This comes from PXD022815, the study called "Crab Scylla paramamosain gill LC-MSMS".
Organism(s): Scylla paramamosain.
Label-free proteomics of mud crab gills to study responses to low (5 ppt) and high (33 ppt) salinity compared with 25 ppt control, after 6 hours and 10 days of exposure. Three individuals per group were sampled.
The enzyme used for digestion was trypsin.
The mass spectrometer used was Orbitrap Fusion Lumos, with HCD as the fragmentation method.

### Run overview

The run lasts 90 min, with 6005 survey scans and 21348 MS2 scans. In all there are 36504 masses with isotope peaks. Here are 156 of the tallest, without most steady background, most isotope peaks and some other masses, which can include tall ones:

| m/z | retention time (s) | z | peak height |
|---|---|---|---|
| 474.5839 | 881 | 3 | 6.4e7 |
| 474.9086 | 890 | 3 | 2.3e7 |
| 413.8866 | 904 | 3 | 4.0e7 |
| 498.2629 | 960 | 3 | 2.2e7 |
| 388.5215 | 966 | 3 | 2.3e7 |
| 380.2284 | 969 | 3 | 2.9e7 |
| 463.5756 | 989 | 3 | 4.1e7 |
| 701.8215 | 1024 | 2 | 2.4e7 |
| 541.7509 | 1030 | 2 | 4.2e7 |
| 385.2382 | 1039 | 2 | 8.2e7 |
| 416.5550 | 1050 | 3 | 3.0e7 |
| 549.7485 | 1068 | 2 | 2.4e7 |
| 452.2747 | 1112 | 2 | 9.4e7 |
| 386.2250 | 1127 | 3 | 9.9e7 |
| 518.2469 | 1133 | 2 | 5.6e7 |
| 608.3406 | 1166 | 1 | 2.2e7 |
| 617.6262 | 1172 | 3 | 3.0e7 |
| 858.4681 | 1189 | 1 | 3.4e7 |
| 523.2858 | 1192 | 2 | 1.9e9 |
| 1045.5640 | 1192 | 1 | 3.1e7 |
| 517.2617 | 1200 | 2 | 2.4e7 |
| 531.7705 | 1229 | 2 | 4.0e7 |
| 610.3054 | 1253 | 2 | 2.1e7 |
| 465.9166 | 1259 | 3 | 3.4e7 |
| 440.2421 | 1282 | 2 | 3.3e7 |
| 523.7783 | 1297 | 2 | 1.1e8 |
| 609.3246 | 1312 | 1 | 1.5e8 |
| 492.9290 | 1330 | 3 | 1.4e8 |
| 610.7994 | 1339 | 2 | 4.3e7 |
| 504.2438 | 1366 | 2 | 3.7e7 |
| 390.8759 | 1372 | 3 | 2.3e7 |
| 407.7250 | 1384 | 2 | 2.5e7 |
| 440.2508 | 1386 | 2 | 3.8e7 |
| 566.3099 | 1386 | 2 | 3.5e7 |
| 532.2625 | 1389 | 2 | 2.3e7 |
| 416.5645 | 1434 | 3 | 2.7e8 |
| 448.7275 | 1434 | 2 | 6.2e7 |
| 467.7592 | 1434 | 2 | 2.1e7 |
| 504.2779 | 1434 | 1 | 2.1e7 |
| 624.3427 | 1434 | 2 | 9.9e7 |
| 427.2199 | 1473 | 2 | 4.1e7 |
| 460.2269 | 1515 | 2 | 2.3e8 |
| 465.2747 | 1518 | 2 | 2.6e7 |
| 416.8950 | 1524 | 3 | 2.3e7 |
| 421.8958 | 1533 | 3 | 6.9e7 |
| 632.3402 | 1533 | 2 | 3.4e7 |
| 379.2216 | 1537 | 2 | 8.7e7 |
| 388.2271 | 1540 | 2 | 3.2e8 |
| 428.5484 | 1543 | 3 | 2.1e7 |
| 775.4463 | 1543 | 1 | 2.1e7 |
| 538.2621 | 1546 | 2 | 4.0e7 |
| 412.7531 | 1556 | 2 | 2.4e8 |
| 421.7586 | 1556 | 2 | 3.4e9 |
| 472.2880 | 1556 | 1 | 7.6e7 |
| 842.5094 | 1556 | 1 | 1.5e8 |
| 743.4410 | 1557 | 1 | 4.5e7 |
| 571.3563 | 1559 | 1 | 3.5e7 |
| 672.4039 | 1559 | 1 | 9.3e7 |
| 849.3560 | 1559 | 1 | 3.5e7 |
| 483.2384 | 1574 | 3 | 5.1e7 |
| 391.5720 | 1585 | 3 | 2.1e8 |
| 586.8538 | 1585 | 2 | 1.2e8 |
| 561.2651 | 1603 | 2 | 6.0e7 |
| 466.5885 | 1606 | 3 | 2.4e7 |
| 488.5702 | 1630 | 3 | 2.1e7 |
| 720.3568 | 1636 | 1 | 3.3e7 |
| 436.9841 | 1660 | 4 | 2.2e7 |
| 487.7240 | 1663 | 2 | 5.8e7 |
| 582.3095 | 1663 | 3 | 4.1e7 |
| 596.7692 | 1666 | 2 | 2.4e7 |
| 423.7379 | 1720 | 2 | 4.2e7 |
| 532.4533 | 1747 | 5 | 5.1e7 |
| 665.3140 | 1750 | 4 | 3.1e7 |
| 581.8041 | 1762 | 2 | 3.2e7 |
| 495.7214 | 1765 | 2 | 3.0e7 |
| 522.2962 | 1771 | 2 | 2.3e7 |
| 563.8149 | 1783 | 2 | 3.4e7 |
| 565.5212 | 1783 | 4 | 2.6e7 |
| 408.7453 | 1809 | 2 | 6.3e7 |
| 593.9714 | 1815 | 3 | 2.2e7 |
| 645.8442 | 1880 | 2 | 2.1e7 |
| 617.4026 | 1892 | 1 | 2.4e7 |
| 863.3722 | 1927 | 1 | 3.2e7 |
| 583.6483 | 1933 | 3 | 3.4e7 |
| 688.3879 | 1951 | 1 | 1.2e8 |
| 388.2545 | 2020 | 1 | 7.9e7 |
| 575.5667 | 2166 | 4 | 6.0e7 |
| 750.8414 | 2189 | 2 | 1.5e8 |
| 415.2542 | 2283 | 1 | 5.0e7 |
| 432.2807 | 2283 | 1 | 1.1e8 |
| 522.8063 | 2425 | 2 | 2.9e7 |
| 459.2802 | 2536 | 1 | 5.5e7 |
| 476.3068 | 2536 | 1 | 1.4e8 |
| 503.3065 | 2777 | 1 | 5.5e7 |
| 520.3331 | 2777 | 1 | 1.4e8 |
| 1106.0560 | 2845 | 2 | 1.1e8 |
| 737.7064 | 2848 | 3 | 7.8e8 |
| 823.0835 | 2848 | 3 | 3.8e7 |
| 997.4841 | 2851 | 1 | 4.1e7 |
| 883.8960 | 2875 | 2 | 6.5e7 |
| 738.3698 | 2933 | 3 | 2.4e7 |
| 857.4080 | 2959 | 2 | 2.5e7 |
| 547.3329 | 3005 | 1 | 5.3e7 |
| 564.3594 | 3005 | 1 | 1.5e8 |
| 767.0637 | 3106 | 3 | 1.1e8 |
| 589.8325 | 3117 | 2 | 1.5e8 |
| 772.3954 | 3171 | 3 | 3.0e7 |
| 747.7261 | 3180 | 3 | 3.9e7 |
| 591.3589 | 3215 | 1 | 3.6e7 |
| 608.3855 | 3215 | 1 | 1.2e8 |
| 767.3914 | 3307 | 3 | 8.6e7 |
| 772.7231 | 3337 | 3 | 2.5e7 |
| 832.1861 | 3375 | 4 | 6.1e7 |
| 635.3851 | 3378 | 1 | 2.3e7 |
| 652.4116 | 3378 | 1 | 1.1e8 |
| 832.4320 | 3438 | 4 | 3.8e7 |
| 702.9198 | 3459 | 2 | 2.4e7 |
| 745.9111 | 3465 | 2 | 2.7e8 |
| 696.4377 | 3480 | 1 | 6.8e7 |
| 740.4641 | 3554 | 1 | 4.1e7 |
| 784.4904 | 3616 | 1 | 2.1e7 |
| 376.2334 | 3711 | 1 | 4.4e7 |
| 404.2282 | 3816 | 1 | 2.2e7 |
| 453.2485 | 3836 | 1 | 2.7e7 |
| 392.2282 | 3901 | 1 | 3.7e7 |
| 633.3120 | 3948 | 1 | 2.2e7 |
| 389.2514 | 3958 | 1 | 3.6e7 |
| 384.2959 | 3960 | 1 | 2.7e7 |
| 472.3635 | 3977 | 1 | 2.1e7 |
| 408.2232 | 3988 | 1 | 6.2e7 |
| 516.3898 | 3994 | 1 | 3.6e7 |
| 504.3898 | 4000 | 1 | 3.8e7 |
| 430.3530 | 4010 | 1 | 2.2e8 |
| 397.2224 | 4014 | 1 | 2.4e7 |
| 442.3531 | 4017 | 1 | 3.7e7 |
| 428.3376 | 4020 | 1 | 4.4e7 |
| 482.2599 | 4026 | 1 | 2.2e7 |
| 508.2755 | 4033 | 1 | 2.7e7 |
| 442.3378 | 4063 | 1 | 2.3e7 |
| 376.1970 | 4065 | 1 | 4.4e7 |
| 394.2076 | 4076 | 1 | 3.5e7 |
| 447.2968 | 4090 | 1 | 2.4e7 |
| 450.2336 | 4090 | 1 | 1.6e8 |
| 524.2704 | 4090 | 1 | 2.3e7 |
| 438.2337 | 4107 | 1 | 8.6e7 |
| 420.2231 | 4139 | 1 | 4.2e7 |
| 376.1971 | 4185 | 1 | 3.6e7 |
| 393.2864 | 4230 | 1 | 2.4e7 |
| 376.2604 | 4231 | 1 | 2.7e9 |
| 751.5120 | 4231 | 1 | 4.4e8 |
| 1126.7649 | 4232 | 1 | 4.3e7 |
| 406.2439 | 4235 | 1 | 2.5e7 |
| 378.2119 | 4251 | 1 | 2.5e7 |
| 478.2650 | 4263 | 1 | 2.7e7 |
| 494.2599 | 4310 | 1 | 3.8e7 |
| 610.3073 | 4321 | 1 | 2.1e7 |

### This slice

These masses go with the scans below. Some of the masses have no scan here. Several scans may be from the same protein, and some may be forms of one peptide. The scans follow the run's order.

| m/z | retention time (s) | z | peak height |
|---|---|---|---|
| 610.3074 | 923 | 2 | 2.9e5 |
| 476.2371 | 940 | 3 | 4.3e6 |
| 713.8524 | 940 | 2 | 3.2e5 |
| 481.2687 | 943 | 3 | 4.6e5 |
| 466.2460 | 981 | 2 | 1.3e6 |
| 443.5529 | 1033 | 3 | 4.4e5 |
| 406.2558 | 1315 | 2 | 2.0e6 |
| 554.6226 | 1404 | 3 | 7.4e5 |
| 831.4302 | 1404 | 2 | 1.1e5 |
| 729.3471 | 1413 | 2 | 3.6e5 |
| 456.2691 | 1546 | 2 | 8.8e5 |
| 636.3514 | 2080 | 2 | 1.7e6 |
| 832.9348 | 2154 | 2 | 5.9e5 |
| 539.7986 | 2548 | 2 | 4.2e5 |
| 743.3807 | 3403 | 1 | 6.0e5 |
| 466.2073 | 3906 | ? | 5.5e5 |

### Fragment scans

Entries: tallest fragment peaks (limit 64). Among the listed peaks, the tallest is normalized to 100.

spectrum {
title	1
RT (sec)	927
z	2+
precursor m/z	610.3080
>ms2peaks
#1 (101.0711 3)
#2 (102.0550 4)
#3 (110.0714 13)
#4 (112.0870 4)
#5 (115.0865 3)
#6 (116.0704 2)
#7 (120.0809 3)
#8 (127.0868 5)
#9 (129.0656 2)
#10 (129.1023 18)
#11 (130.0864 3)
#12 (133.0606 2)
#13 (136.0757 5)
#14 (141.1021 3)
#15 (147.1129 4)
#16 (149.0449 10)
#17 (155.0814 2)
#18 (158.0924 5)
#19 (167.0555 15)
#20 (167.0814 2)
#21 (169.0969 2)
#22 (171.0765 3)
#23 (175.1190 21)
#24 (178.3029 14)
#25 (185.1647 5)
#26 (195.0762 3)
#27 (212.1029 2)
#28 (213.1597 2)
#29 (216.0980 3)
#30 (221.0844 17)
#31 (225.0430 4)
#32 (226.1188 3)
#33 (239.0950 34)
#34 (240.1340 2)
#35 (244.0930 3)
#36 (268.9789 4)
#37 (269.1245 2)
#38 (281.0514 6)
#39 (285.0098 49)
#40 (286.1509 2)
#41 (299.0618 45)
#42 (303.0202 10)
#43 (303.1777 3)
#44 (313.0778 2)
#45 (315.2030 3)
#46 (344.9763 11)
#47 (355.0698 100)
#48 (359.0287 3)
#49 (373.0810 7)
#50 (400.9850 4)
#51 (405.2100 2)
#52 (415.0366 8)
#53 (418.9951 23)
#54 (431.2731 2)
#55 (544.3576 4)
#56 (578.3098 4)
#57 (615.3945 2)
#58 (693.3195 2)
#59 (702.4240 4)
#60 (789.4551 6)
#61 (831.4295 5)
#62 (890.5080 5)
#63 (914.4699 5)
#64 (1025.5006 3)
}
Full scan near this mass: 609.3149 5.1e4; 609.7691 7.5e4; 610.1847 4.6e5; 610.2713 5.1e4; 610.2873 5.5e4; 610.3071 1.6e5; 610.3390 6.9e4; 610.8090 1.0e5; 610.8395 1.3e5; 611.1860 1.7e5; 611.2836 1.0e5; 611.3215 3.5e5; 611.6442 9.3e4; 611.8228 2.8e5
Sequence: unassigned

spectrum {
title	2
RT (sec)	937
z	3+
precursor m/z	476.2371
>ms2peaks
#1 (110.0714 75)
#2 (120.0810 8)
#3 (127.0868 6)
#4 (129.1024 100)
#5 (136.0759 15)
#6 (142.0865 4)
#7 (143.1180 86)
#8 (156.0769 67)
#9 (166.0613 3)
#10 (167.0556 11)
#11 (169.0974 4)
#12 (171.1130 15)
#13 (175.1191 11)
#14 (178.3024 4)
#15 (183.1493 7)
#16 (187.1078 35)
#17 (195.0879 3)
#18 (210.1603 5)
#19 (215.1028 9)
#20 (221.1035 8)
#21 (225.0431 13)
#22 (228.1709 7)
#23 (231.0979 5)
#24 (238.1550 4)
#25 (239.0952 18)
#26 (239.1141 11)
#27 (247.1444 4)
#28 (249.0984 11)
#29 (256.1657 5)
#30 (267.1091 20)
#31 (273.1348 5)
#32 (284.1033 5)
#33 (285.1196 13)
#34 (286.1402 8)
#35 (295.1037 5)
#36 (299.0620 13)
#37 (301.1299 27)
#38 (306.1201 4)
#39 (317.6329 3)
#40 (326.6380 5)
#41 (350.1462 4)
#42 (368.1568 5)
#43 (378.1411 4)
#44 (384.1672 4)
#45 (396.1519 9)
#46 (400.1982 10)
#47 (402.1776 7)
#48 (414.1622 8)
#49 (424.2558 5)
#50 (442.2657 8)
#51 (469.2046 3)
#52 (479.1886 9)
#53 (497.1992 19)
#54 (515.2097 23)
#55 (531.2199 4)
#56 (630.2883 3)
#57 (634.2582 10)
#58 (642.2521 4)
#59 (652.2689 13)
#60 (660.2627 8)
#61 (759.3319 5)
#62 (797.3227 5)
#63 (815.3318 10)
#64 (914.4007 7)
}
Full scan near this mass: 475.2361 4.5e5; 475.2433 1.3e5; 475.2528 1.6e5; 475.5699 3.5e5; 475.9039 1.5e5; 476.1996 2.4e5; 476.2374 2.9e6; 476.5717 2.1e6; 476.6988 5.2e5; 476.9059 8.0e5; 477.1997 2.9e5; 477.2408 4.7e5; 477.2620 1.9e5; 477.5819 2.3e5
Sequence: AVDVKVYHTEEH
Confidence: 99%
Assignments:
110.0714 → H immonium
136.0759 → Y immonium
143.1180 → a2
156.0769 → y1
171.1130 → b2
187.1078 → internal VD-28
215.1028 → internal VD
221.1035 → internal HT-18
228.1709 → internal VK
231.0979 → internal TE
239.1141 → internal HT
267.1091 → y2-18
273.1348 → internal YH-28
285.1196 → y2
286.1402 → b3
301.1299 → internal YH
317.6329 → y5-18^2
326.6380 → y5^2
350.1462 → internal HTE-18
368.1568 → internal HTE
384.1672 → internal YHT-18
396.1519 → y3-18
400.1982 → internal VYH
402.1776 → internal YHT
414.1622 → y3
442.2657 → internal VDVK
497.1992 → y4-18
515.2097 → y4
531.2199 → internal YHTE
634.2582 → y5-18
652.2689 → y5
797.3227 → y6-18
815.3318 → y6
914.4007 → y7

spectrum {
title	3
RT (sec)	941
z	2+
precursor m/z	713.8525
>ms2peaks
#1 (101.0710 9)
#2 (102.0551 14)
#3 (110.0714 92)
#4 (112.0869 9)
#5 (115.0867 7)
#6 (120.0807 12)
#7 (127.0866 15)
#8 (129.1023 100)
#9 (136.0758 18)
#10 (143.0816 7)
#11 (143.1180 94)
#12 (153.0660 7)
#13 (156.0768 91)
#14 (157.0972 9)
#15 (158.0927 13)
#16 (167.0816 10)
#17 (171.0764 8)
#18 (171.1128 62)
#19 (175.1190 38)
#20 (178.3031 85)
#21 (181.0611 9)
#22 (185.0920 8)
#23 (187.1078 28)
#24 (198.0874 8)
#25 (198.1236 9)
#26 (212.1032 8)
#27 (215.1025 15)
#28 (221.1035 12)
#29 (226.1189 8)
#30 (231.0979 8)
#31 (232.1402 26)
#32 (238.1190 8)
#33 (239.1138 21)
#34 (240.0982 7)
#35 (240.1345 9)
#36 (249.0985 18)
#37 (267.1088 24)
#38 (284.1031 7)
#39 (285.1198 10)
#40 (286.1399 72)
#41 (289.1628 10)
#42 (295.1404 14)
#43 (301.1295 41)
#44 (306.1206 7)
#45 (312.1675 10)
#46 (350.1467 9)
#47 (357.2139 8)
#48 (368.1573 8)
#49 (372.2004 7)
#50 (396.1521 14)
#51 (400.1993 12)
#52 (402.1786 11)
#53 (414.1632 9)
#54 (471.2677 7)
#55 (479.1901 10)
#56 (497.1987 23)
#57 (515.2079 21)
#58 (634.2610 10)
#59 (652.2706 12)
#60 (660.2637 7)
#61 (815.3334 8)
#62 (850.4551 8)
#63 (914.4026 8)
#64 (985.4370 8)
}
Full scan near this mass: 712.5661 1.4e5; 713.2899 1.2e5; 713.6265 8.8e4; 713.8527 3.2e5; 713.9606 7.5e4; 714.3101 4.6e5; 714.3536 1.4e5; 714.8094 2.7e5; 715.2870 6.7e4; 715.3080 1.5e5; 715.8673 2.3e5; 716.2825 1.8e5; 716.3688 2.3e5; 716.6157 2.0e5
The same neutral mass as scan 2, at another charge and at about the same time. Recurring here: scan 2's b3, y1, y2, y3, y4, y5, y6 and y7.
Sequence: AVDVKVYHTEEH
Confidence: 99%
Assignments:
102.0551 → E immonium
110.0714 → H immonium
136.0758 → Y immonium
143.1180 → a2
156.0768 → y1
171.1128 → b2
187.1078 → internal VD-28
215.1025 → internal VD
221.1035 → internal HT-18
231.0979 → internal TE
239.1138 → internal HT
267.1088 → y2-18
285.1198 → y2
286.1399 → b3
301.1295 → internal YH
350.1467 → internal HTE-18
368.1573 → internal HTE
396.1521 → y3-18
400.1993 → internal VYH
402.1786 → internal YHT
414.1632 → y3
497.1987 → y4-18
515.2079 → y4
634.2610 → y5-18
652.2706 → y5
815.3334 → y6
914.4026 → y7

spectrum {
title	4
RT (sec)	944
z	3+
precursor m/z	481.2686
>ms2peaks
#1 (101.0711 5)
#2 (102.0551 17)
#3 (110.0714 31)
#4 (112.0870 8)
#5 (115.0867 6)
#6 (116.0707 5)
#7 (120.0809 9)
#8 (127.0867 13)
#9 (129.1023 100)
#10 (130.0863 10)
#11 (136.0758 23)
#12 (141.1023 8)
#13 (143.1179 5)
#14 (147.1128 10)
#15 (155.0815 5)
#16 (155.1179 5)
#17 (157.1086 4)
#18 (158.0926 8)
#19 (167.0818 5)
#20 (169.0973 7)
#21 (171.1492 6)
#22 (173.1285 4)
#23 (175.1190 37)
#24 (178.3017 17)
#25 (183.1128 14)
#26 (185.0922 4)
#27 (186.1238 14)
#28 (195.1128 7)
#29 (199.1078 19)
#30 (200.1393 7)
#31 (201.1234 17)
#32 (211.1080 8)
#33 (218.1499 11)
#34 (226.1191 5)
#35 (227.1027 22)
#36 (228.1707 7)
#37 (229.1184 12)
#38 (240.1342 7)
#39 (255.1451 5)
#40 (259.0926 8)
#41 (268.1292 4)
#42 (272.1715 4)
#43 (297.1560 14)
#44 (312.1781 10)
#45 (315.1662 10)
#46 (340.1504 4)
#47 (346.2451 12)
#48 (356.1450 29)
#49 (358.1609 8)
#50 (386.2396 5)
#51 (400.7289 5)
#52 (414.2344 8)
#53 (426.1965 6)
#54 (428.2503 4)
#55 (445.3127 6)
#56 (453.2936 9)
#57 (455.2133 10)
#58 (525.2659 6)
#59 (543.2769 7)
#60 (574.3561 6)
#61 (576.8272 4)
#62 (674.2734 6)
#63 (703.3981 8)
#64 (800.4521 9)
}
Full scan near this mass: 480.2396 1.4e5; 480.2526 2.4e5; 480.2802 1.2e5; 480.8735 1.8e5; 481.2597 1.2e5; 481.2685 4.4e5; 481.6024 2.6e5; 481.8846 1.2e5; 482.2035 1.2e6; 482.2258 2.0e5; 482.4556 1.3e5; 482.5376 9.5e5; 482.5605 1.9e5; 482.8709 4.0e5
Sequence: GKEVEVPEEVKAK
Confidence: 99%
Assignments:
102.0551 → E immonium
129.1023 → y1-18
130.0863 → y1-17
147.1128 → y1
169.0973 → b2-17
186.1238 → b2
199.1078 → b4-17^2
200.1393 → y2-18
201.1234 → y2-17
218.1499 → y2
297.1560 → b3-18
315.1662 → b3
340.1504 → internal EVE-18
346.2451 → y3
356.1450 → internal PEE
358.1609 → internal EVE
386.2396 → a4
400.7289 → y7^2
414.2344 → b4
428.2503 → internal EVKA
445.3127 → y4
455.2133 → internal EVPE
525.2659 → b5-18
543.2769 → b5
574.3561 → y5
703.3981 → y6
800.4521 → y7

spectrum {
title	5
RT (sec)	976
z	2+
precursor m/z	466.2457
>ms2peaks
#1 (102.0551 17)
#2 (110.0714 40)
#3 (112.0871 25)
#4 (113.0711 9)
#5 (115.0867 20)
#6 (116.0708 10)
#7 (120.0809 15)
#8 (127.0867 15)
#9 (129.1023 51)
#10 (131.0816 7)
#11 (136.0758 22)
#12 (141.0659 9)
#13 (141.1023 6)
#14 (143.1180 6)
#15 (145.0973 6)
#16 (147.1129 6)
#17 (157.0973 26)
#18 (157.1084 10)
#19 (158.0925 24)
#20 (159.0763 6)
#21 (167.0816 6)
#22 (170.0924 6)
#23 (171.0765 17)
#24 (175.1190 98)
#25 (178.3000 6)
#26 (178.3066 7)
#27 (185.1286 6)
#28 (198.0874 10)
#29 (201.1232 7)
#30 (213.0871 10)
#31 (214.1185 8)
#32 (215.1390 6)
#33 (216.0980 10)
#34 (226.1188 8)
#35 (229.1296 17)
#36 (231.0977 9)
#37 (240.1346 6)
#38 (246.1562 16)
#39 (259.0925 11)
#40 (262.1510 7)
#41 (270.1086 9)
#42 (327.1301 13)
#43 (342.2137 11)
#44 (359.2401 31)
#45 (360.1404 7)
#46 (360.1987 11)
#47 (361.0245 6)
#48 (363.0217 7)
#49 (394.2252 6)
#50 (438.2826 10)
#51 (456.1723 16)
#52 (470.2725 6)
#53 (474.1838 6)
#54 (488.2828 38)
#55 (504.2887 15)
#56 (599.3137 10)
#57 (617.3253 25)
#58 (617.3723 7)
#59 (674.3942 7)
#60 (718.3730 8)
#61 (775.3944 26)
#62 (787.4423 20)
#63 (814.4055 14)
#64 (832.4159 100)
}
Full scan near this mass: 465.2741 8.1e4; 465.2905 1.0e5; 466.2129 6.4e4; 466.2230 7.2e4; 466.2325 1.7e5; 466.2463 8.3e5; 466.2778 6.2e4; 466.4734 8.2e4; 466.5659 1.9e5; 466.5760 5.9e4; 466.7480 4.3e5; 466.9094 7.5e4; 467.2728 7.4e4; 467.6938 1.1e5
Sequence: VGGTEELAR
Confidence: 99%
Assignments:
102.0551 → E immonium
112.0871 → R-17 immonium
129.1023 → a2
131.0816 → internal GT-28
141.0659 → internal GT-18
157.0973 → b2
157.1084 → y1-18
158.0925 → y1-17
159.0763 → internal GT
175.1190 → y1
185.1286 → internal LA
198.0874 → internal GGT-18
213.0871 → internal TE-18
214.1185 → b3
216.0980 → internal GGT
229.1296 → y2-17
231.0977 → internal TE
246.1562 → y2
259.0925 → internal EE
342.2137 → y3-17
359.2401 → y3
360.1404 → internal TEE
470.2725 → y4-18
488.2828 → y4
599.3137 → y5-18
617.3253 → y5
718.3730 → y6
775.3944 → y7
814.4055 → y8-18
832.4159 → y8

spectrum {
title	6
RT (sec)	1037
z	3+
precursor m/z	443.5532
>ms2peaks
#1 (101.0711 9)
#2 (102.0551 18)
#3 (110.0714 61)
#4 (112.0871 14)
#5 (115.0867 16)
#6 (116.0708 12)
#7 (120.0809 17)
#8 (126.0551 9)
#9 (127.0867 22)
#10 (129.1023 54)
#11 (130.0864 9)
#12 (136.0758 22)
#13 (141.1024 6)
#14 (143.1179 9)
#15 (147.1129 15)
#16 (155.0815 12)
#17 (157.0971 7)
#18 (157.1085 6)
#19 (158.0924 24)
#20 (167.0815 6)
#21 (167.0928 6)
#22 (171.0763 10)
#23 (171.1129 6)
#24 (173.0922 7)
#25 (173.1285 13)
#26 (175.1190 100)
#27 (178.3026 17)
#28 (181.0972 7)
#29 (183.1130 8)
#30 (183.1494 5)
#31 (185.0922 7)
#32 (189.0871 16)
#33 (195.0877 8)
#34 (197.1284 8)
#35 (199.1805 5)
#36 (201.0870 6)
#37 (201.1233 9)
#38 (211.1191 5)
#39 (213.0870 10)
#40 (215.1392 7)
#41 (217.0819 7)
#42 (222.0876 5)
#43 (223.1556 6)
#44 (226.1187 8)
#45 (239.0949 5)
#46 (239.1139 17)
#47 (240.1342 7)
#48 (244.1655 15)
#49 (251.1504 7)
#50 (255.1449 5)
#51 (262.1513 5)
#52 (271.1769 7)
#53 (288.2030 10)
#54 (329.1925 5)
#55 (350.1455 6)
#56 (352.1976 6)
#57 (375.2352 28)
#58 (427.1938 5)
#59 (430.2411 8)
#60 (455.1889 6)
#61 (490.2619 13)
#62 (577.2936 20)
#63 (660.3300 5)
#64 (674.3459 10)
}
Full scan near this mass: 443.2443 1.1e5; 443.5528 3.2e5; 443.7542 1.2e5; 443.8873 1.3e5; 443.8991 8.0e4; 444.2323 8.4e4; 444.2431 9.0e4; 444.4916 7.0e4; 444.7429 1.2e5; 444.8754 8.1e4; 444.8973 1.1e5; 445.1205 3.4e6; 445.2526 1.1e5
Sequence: SETHLSPSDSIR
Confidence: 99%
Assignments:
102.0551 → E immonium
110.0714 → H immonium
112.0871 → R-17 immonium
157.1085 → y1-18
158.0924 → y1-17
175.1190 → y1
189.0871 → a2
217.0819 → b2
271.1769 → y2-17
288.2030 → y2
352.1976 → internal THL
375.2352 → y3
427.1938 → a4
455.1889 → b4
490.2619 → y4
577.2936 → y5
674.3459 → y6

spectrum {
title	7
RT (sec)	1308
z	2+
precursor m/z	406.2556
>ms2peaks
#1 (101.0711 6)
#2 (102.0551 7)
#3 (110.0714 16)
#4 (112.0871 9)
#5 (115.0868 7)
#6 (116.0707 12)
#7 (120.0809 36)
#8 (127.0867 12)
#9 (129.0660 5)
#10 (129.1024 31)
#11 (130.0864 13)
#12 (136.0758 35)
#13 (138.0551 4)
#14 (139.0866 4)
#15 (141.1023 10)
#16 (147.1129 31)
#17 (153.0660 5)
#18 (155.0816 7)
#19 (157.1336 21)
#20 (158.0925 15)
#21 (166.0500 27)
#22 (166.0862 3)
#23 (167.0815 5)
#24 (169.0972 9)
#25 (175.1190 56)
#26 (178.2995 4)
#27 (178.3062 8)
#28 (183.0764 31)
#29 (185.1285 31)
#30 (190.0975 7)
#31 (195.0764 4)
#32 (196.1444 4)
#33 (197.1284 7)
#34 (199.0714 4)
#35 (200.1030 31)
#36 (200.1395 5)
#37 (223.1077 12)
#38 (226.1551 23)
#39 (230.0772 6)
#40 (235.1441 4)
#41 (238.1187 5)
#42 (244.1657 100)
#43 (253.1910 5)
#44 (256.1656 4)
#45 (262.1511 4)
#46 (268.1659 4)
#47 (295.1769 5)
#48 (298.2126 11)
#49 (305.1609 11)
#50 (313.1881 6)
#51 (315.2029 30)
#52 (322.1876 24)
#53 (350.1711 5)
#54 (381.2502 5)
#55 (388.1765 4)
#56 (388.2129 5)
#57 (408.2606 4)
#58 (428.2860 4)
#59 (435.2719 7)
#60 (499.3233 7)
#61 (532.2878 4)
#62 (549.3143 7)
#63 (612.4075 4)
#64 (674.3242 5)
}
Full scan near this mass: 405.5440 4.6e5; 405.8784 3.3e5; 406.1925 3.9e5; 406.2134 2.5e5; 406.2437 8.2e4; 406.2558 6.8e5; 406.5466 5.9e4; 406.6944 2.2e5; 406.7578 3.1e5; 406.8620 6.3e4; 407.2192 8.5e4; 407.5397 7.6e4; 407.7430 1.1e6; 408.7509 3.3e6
Sequence: AQLAIAPK
Confidence: 99%
Assignments:
101.0711 → Q immonium
129.1024 → y1-18
130.0864 → y1-17
147.1129 → y1
183.0764 → b2-17
200.1030 → b2
226.1551 → y2-18
244.1657 → y2
256.1656 → internal AIA
295.1769 → b3-18
298.2126 → internal LAI
313.1881 → b3
315.2029 → y3
428.2860 → y4
499.3233 → y5
612.4075 → y6

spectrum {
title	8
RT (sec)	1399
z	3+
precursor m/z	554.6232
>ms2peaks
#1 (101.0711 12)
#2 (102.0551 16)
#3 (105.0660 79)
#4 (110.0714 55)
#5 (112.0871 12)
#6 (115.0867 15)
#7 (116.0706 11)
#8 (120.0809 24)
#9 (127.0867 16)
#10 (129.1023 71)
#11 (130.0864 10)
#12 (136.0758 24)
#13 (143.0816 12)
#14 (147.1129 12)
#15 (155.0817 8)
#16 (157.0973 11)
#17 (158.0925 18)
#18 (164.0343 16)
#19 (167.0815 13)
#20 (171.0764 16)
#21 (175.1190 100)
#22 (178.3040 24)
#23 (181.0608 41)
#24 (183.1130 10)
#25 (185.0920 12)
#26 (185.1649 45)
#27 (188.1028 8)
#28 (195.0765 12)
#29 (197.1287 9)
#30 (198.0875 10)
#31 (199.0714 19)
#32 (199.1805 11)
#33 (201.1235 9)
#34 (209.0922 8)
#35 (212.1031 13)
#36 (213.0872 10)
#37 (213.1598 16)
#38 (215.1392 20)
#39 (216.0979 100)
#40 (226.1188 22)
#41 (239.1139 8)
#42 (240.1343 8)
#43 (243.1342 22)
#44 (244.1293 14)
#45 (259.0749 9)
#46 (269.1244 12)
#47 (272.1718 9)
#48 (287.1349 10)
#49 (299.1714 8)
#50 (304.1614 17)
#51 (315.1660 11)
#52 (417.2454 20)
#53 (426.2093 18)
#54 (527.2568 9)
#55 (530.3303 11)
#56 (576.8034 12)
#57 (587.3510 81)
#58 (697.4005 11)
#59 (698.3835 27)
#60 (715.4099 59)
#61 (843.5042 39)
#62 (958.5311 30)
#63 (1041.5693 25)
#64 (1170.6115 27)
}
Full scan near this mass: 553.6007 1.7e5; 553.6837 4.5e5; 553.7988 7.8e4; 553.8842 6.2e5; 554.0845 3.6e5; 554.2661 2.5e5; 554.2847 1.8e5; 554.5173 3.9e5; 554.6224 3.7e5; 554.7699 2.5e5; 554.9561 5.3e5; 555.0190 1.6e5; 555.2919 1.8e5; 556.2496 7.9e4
Sequence: SQVIEM(ox)DKQGLIER
Confidence: 99%
Assignments:
101.0711 → Q immonium
102.0551 → E immonium
112.0871 → R-17 immonium
158.0925 → y1-17
175.1190 → y1
188.1028 → a2
198.0875 → b2-18
199.0714 → b2-17
216.0979 → b2
287.1349 → y2-17
299.1714 → internal QGL
304.1614 → y2
315.1660 → b3
417.2454 → y3
530.3303 → y4
587.3510 → y5
697.4005 → y6-18
698.3835 → y6-17
715.4099 → y6
843.5042 → y7
958.5311 → y8
1041.5693 → y9-64
1170.6115 → y10-64

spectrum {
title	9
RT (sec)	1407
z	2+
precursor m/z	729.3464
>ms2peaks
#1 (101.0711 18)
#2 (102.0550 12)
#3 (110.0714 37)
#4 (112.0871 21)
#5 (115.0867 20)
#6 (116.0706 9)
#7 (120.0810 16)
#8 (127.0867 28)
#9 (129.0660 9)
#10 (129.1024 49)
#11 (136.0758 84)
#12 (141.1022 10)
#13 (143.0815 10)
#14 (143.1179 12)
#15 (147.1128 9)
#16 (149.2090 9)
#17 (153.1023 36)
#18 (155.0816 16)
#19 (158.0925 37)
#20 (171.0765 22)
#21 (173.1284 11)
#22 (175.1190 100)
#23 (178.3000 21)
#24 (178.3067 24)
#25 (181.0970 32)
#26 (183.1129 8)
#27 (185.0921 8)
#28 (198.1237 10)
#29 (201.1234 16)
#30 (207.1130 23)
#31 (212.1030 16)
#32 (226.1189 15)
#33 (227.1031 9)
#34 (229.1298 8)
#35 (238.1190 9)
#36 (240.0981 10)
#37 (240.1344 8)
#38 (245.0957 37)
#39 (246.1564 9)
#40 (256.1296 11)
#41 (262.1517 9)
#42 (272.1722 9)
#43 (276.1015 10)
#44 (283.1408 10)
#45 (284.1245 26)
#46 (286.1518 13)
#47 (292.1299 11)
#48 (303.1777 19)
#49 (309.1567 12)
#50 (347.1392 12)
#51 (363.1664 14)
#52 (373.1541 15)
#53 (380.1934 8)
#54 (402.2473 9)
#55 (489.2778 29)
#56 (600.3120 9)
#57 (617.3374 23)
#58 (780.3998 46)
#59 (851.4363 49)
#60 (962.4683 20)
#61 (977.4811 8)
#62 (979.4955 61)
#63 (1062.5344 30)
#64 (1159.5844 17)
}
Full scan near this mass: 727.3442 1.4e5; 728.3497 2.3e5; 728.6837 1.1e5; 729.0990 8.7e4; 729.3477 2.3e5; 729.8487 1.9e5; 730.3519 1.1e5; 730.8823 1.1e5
Sequence: AYPM(ox)QAYQSVGAR
Confidence: 99%
Assignments:
101.0711 → Q immonium
112.0871 → R-17 immonium
129.0660 → internal GA
136.0758 → Y immonium
158.0925 → y1-17
175.1190 → y1
207.1130 → a2
229.1298 → y2-17
245.0957 → internal PM(ox)
246.1564 → y2
276.1015 → internal M(ox)Q
286.1518 → y3-17
292.1299 → internal YQ
303.1777 → y3
347.1392 → internal M(ox)QA
363.1664 → internal QAY
373.1541 → internal PM(ox)Q
402.2473 → y4
489.2778 → y5
600.3120 → y6-17
617.3374 → y6
780.3998 → y7
851.4363 → y8
962.4683 → y9-17
979.4955 → y9
1062.5344 → y10-64
1159.5844 → y11-64

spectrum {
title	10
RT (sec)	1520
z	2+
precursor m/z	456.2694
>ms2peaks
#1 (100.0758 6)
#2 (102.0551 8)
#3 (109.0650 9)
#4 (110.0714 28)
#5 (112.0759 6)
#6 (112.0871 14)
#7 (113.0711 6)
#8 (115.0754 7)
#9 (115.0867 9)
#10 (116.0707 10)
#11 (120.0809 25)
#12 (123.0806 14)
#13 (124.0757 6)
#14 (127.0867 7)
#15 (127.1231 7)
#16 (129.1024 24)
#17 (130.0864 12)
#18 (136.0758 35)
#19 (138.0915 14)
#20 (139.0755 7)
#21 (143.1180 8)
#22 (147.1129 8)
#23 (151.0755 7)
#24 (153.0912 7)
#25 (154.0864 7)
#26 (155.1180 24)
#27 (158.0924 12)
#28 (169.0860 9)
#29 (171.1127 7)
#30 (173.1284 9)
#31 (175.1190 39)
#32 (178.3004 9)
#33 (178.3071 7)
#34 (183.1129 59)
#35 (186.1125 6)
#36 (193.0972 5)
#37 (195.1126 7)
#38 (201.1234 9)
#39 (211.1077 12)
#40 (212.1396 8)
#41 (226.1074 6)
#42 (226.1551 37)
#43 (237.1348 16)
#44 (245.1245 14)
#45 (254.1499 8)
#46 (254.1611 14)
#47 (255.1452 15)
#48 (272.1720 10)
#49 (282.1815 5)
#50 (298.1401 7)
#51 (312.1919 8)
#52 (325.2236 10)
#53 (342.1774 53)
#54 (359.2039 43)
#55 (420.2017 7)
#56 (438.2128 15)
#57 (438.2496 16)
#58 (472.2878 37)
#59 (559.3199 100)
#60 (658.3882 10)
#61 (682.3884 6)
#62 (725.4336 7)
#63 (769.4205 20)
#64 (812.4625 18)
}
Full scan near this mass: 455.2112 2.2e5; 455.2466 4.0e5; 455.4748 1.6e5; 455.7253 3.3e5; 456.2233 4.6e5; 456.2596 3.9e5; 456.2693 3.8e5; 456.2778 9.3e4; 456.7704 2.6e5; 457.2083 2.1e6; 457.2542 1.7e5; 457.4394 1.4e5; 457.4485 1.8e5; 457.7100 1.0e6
Sequence: TLPQLSPR
Confidence: 75%
Assignments:
112.0871 → R-17 immonium
158.0924 → y1-17
175.1190 → y1
254.1611 → y2-18
255.1452 → y2-17
272.1720 → y2
312.1919 → b3
342.1774 → y3-17
359.2039 → y3
472.2878 → y4

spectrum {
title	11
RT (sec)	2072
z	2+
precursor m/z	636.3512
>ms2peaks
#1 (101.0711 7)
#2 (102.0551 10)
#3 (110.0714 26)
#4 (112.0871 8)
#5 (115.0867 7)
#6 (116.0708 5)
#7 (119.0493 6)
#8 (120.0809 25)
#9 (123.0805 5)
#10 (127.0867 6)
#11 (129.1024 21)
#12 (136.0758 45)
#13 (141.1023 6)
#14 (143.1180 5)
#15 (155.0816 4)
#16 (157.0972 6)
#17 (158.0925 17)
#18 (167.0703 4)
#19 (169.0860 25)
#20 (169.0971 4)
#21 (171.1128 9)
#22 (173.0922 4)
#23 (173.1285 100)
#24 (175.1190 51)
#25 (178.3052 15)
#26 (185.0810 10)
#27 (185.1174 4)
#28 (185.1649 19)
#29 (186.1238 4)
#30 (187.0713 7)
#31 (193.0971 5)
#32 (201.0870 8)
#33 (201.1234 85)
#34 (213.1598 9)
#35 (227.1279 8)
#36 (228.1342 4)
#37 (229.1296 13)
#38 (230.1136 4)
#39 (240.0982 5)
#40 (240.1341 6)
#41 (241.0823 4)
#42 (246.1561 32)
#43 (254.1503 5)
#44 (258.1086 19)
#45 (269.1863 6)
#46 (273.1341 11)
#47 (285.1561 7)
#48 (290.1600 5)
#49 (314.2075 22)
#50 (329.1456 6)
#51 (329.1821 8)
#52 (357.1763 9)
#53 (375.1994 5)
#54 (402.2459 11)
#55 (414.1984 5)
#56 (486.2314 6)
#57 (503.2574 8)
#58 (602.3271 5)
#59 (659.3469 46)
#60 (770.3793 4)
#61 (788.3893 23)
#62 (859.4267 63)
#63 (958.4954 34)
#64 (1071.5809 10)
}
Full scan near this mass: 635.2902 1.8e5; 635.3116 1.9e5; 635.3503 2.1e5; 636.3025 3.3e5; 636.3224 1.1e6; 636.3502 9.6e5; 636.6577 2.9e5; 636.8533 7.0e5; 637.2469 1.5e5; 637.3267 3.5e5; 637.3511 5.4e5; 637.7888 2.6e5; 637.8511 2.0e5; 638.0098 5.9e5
Sequence: SLLVAEGVQEAR
Confidence: 99%
Assignments:
101.0711 → Q immonium
102.0551 → E immonium
112.0871 → R-17 immonium
129.1024 → internal GV-28
143.1180 → internal VA-28
157.0972 → internal GV
158.0925 → y1-17
171.1128 → internal VA
173.0922 → internal AE-28
173.1285 → a2
175.1190 → y1
185.1649 → internal LV-28
187.0713 → internal EG
201.0870 → internal AE
201.1234 → b2
213.1598 → internal LV
228.1342 → internal VQ
229.1296 → y2-17
230.1136 → internal QE-28
240.0982 → internal QE-18
246.1561 → y2
258.1086 → internal QE
285.1561 → internal GVQ
314.2075 → b3
329.1456 → internal QEA
357.1763 → internal VQE
375.1994 → y3
414.1984 → internal EGVQ
486.2314 → y4-17
503.2574 → y4
602.3271 → y5
659.3469 → y6
770.3793 → y7-18
788.3893 → y7
859.4267 → y8
958.4954 → y9
1071.5809 → y10

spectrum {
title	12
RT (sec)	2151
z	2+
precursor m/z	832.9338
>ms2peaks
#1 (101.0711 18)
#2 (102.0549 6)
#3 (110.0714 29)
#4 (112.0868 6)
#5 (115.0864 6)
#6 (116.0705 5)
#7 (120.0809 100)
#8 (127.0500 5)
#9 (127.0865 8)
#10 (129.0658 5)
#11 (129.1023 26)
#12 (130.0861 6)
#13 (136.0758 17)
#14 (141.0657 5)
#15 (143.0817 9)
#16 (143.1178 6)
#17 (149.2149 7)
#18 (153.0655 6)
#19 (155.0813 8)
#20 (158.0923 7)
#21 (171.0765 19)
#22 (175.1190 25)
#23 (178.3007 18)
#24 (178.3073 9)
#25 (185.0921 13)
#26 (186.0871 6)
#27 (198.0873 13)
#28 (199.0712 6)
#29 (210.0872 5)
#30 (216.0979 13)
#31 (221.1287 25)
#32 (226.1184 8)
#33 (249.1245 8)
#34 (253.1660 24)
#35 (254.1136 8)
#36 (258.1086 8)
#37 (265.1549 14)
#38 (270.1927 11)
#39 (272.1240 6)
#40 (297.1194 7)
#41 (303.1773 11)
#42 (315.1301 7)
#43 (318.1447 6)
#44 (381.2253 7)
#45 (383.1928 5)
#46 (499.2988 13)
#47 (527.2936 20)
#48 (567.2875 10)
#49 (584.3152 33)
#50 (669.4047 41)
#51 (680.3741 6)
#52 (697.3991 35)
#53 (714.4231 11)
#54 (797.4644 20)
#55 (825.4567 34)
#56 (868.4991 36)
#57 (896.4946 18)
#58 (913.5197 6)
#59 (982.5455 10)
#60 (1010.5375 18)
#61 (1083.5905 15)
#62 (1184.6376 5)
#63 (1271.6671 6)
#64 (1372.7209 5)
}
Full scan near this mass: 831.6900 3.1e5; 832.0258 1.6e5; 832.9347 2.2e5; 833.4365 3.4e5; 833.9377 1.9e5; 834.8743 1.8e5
Sequence: LRQEGIQANTTSTFV
Confidence: 99%
Assignments:
101.0711 → Q immonium
102.0549 → E immonium
112.0868 → R-17 immonium
120.0809 → F immonium
253.1660 → b2-17
265.1549 → y2
270.1927 → b2
297.1194 → internal QEG-18
315.1301 → internal QEG
381.2253 → b3-17
499.2988 → a4
527.2936 → b4
567.2875 → b5-17
584.3152 → b5
669.4047 → a6
680.3741 → b6-17
697.3991 → b6
797.4644 → a7
825.4567 → b7
868.4991 → a8
896.4946 → b8
982.5455 → a9
1010.5375 → b9

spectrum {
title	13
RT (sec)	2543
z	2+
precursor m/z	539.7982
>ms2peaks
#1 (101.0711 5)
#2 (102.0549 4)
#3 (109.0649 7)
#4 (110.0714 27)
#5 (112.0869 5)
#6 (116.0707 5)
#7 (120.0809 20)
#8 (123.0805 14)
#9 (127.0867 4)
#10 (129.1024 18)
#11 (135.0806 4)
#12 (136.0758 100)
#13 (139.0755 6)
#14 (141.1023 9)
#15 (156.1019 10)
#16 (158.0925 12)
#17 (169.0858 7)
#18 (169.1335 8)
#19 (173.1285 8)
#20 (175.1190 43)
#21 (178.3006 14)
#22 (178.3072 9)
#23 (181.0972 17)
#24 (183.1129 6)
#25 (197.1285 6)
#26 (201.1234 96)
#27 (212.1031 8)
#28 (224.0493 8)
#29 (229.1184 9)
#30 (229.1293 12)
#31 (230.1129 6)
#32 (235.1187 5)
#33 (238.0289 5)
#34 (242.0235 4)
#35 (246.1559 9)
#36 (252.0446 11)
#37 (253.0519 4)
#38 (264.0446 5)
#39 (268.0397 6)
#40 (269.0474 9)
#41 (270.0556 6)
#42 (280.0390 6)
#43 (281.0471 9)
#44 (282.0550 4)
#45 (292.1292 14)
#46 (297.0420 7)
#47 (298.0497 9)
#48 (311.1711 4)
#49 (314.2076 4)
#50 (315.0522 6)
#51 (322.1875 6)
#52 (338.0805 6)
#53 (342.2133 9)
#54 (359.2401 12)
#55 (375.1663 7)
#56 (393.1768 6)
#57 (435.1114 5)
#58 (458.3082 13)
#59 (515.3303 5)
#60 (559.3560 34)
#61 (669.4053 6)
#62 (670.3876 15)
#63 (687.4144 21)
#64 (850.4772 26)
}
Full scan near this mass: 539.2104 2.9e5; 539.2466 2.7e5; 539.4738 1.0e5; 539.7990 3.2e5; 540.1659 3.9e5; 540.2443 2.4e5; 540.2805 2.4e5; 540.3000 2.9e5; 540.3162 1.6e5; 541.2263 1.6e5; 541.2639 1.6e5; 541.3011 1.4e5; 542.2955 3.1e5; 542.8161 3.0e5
Sequence: DIYQTVLAR
Confidence: 99%
Assignments:
101.0711 → Q immonium
112.0869 → R-17 immonium
136.0758 → Y immonium
158.0925 → y1-17
175.1190 → y1
201.1234 → a2
212.1031 → internal QT-18
229.1184 → b2
229.1293 → y2-17
230.1129 → internal QT
246.1559 → y2
292.1292 → internal YQ
314.2076 → internal TVL
342.2133 → y3-17
359.2401 → y3
375.1663 → internal YQT-18
393.1768 → internal YQT
458.3082 → y4
559.3560 → y5
669.4053 → y6-18
670.3876 → y6-17
687.4144 → y6
850.4772 → y7

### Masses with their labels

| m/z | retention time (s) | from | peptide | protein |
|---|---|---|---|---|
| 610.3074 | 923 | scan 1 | unassigned | - |
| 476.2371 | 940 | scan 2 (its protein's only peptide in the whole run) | AVDVKVYHTEEH | Hemocyanin subunit 2 (A0A0U1ZZD3) (rests on one peptide) |
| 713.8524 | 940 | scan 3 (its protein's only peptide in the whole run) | AVDVKVYHTEEH | Hemocyanin subunit 2 (A0A0U1ZZD3) (rests on one peptide) |
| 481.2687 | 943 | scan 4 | GKEVEVPEEVKAK | Uncharacterized protein (A0AAW0T9M1) |
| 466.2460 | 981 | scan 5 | VGGTEELAR | Glycogen debranching enzyme C-terminal domain-containing protein (A0AAW0USN2) |
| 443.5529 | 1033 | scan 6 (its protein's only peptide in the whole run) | SETHLSPSDSIR | Uncharacterized protein (A0AAW0UUA7) (rests on one peptide) |
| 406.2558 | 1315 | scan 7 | AQLAIAPK | Glycogen debranching enzyme C-terminal domain-containing protein (A0AAW0USN2) |
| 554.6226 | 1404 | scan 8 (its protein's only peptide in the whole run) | SQVIEM(ox)DKQGLIER | Uncharacterized protein (A0AAW0U6F9) (rests on one peptide) |
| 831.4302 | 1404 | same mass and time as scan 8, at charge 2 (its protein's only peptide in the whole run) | SQVIEM(ox)DKQGLIER | Uncharacterized protein (A0AAW0U6F9) (rests on one peptide) |
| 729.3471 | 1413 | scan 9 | AYPM(ox)QAYQSVGAR | Saccharopine dehydrogenase (NAD(+), L-glutamate-forming) (A0AAW0SM31) |
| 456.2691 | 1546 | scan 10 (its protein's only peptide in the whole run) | TLPQLSPR (uncertain) | cyclin-dependent kinase (A0AAW0UAV5), if the peptide is right (rests on one peptide) |
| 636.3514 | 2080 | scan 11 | SLLVAEGVQEAR | Uncharacterized protein (A0AAW0T9M1) |
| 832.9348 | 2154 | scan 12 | LRQEGIQANTTSTFV | Saccharopine dehydrogenase (NAD(+), L-glutamate-forming) (A0AAW0SM31) |
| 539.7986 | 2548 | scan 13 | DIYQTVLAR | Saccharopine dehydrogenase (NAD(+), L-glutamate-forming) (A0AAW0SM31) |
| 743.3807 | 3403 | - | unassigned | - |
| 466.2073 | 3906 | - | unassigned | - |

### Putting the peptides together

- Scans 4 and 11: 2 peptides of Uncharacterized protein (O3P69_009245, A0AAW0T9M1). These scans cover residues 36-47 and 51-63 of its 276 residues.
- Scans 5 and 7: 2 peptides of Glycogen debranching enzyme C-terminal domain-containing protein (O3P69_001358, A0AAW0USN2). These scans cover residues 216-232 of its 662 residues.
- Scans 9, 12 and 13: 3 peptides of Saccharopine dehydrogenase (NAD(+), L-glutamate-forming) (O3P69_019927, A0AAW0SM31). These scans cover residues 197-209 and 1035-1058 of its 1058 residues.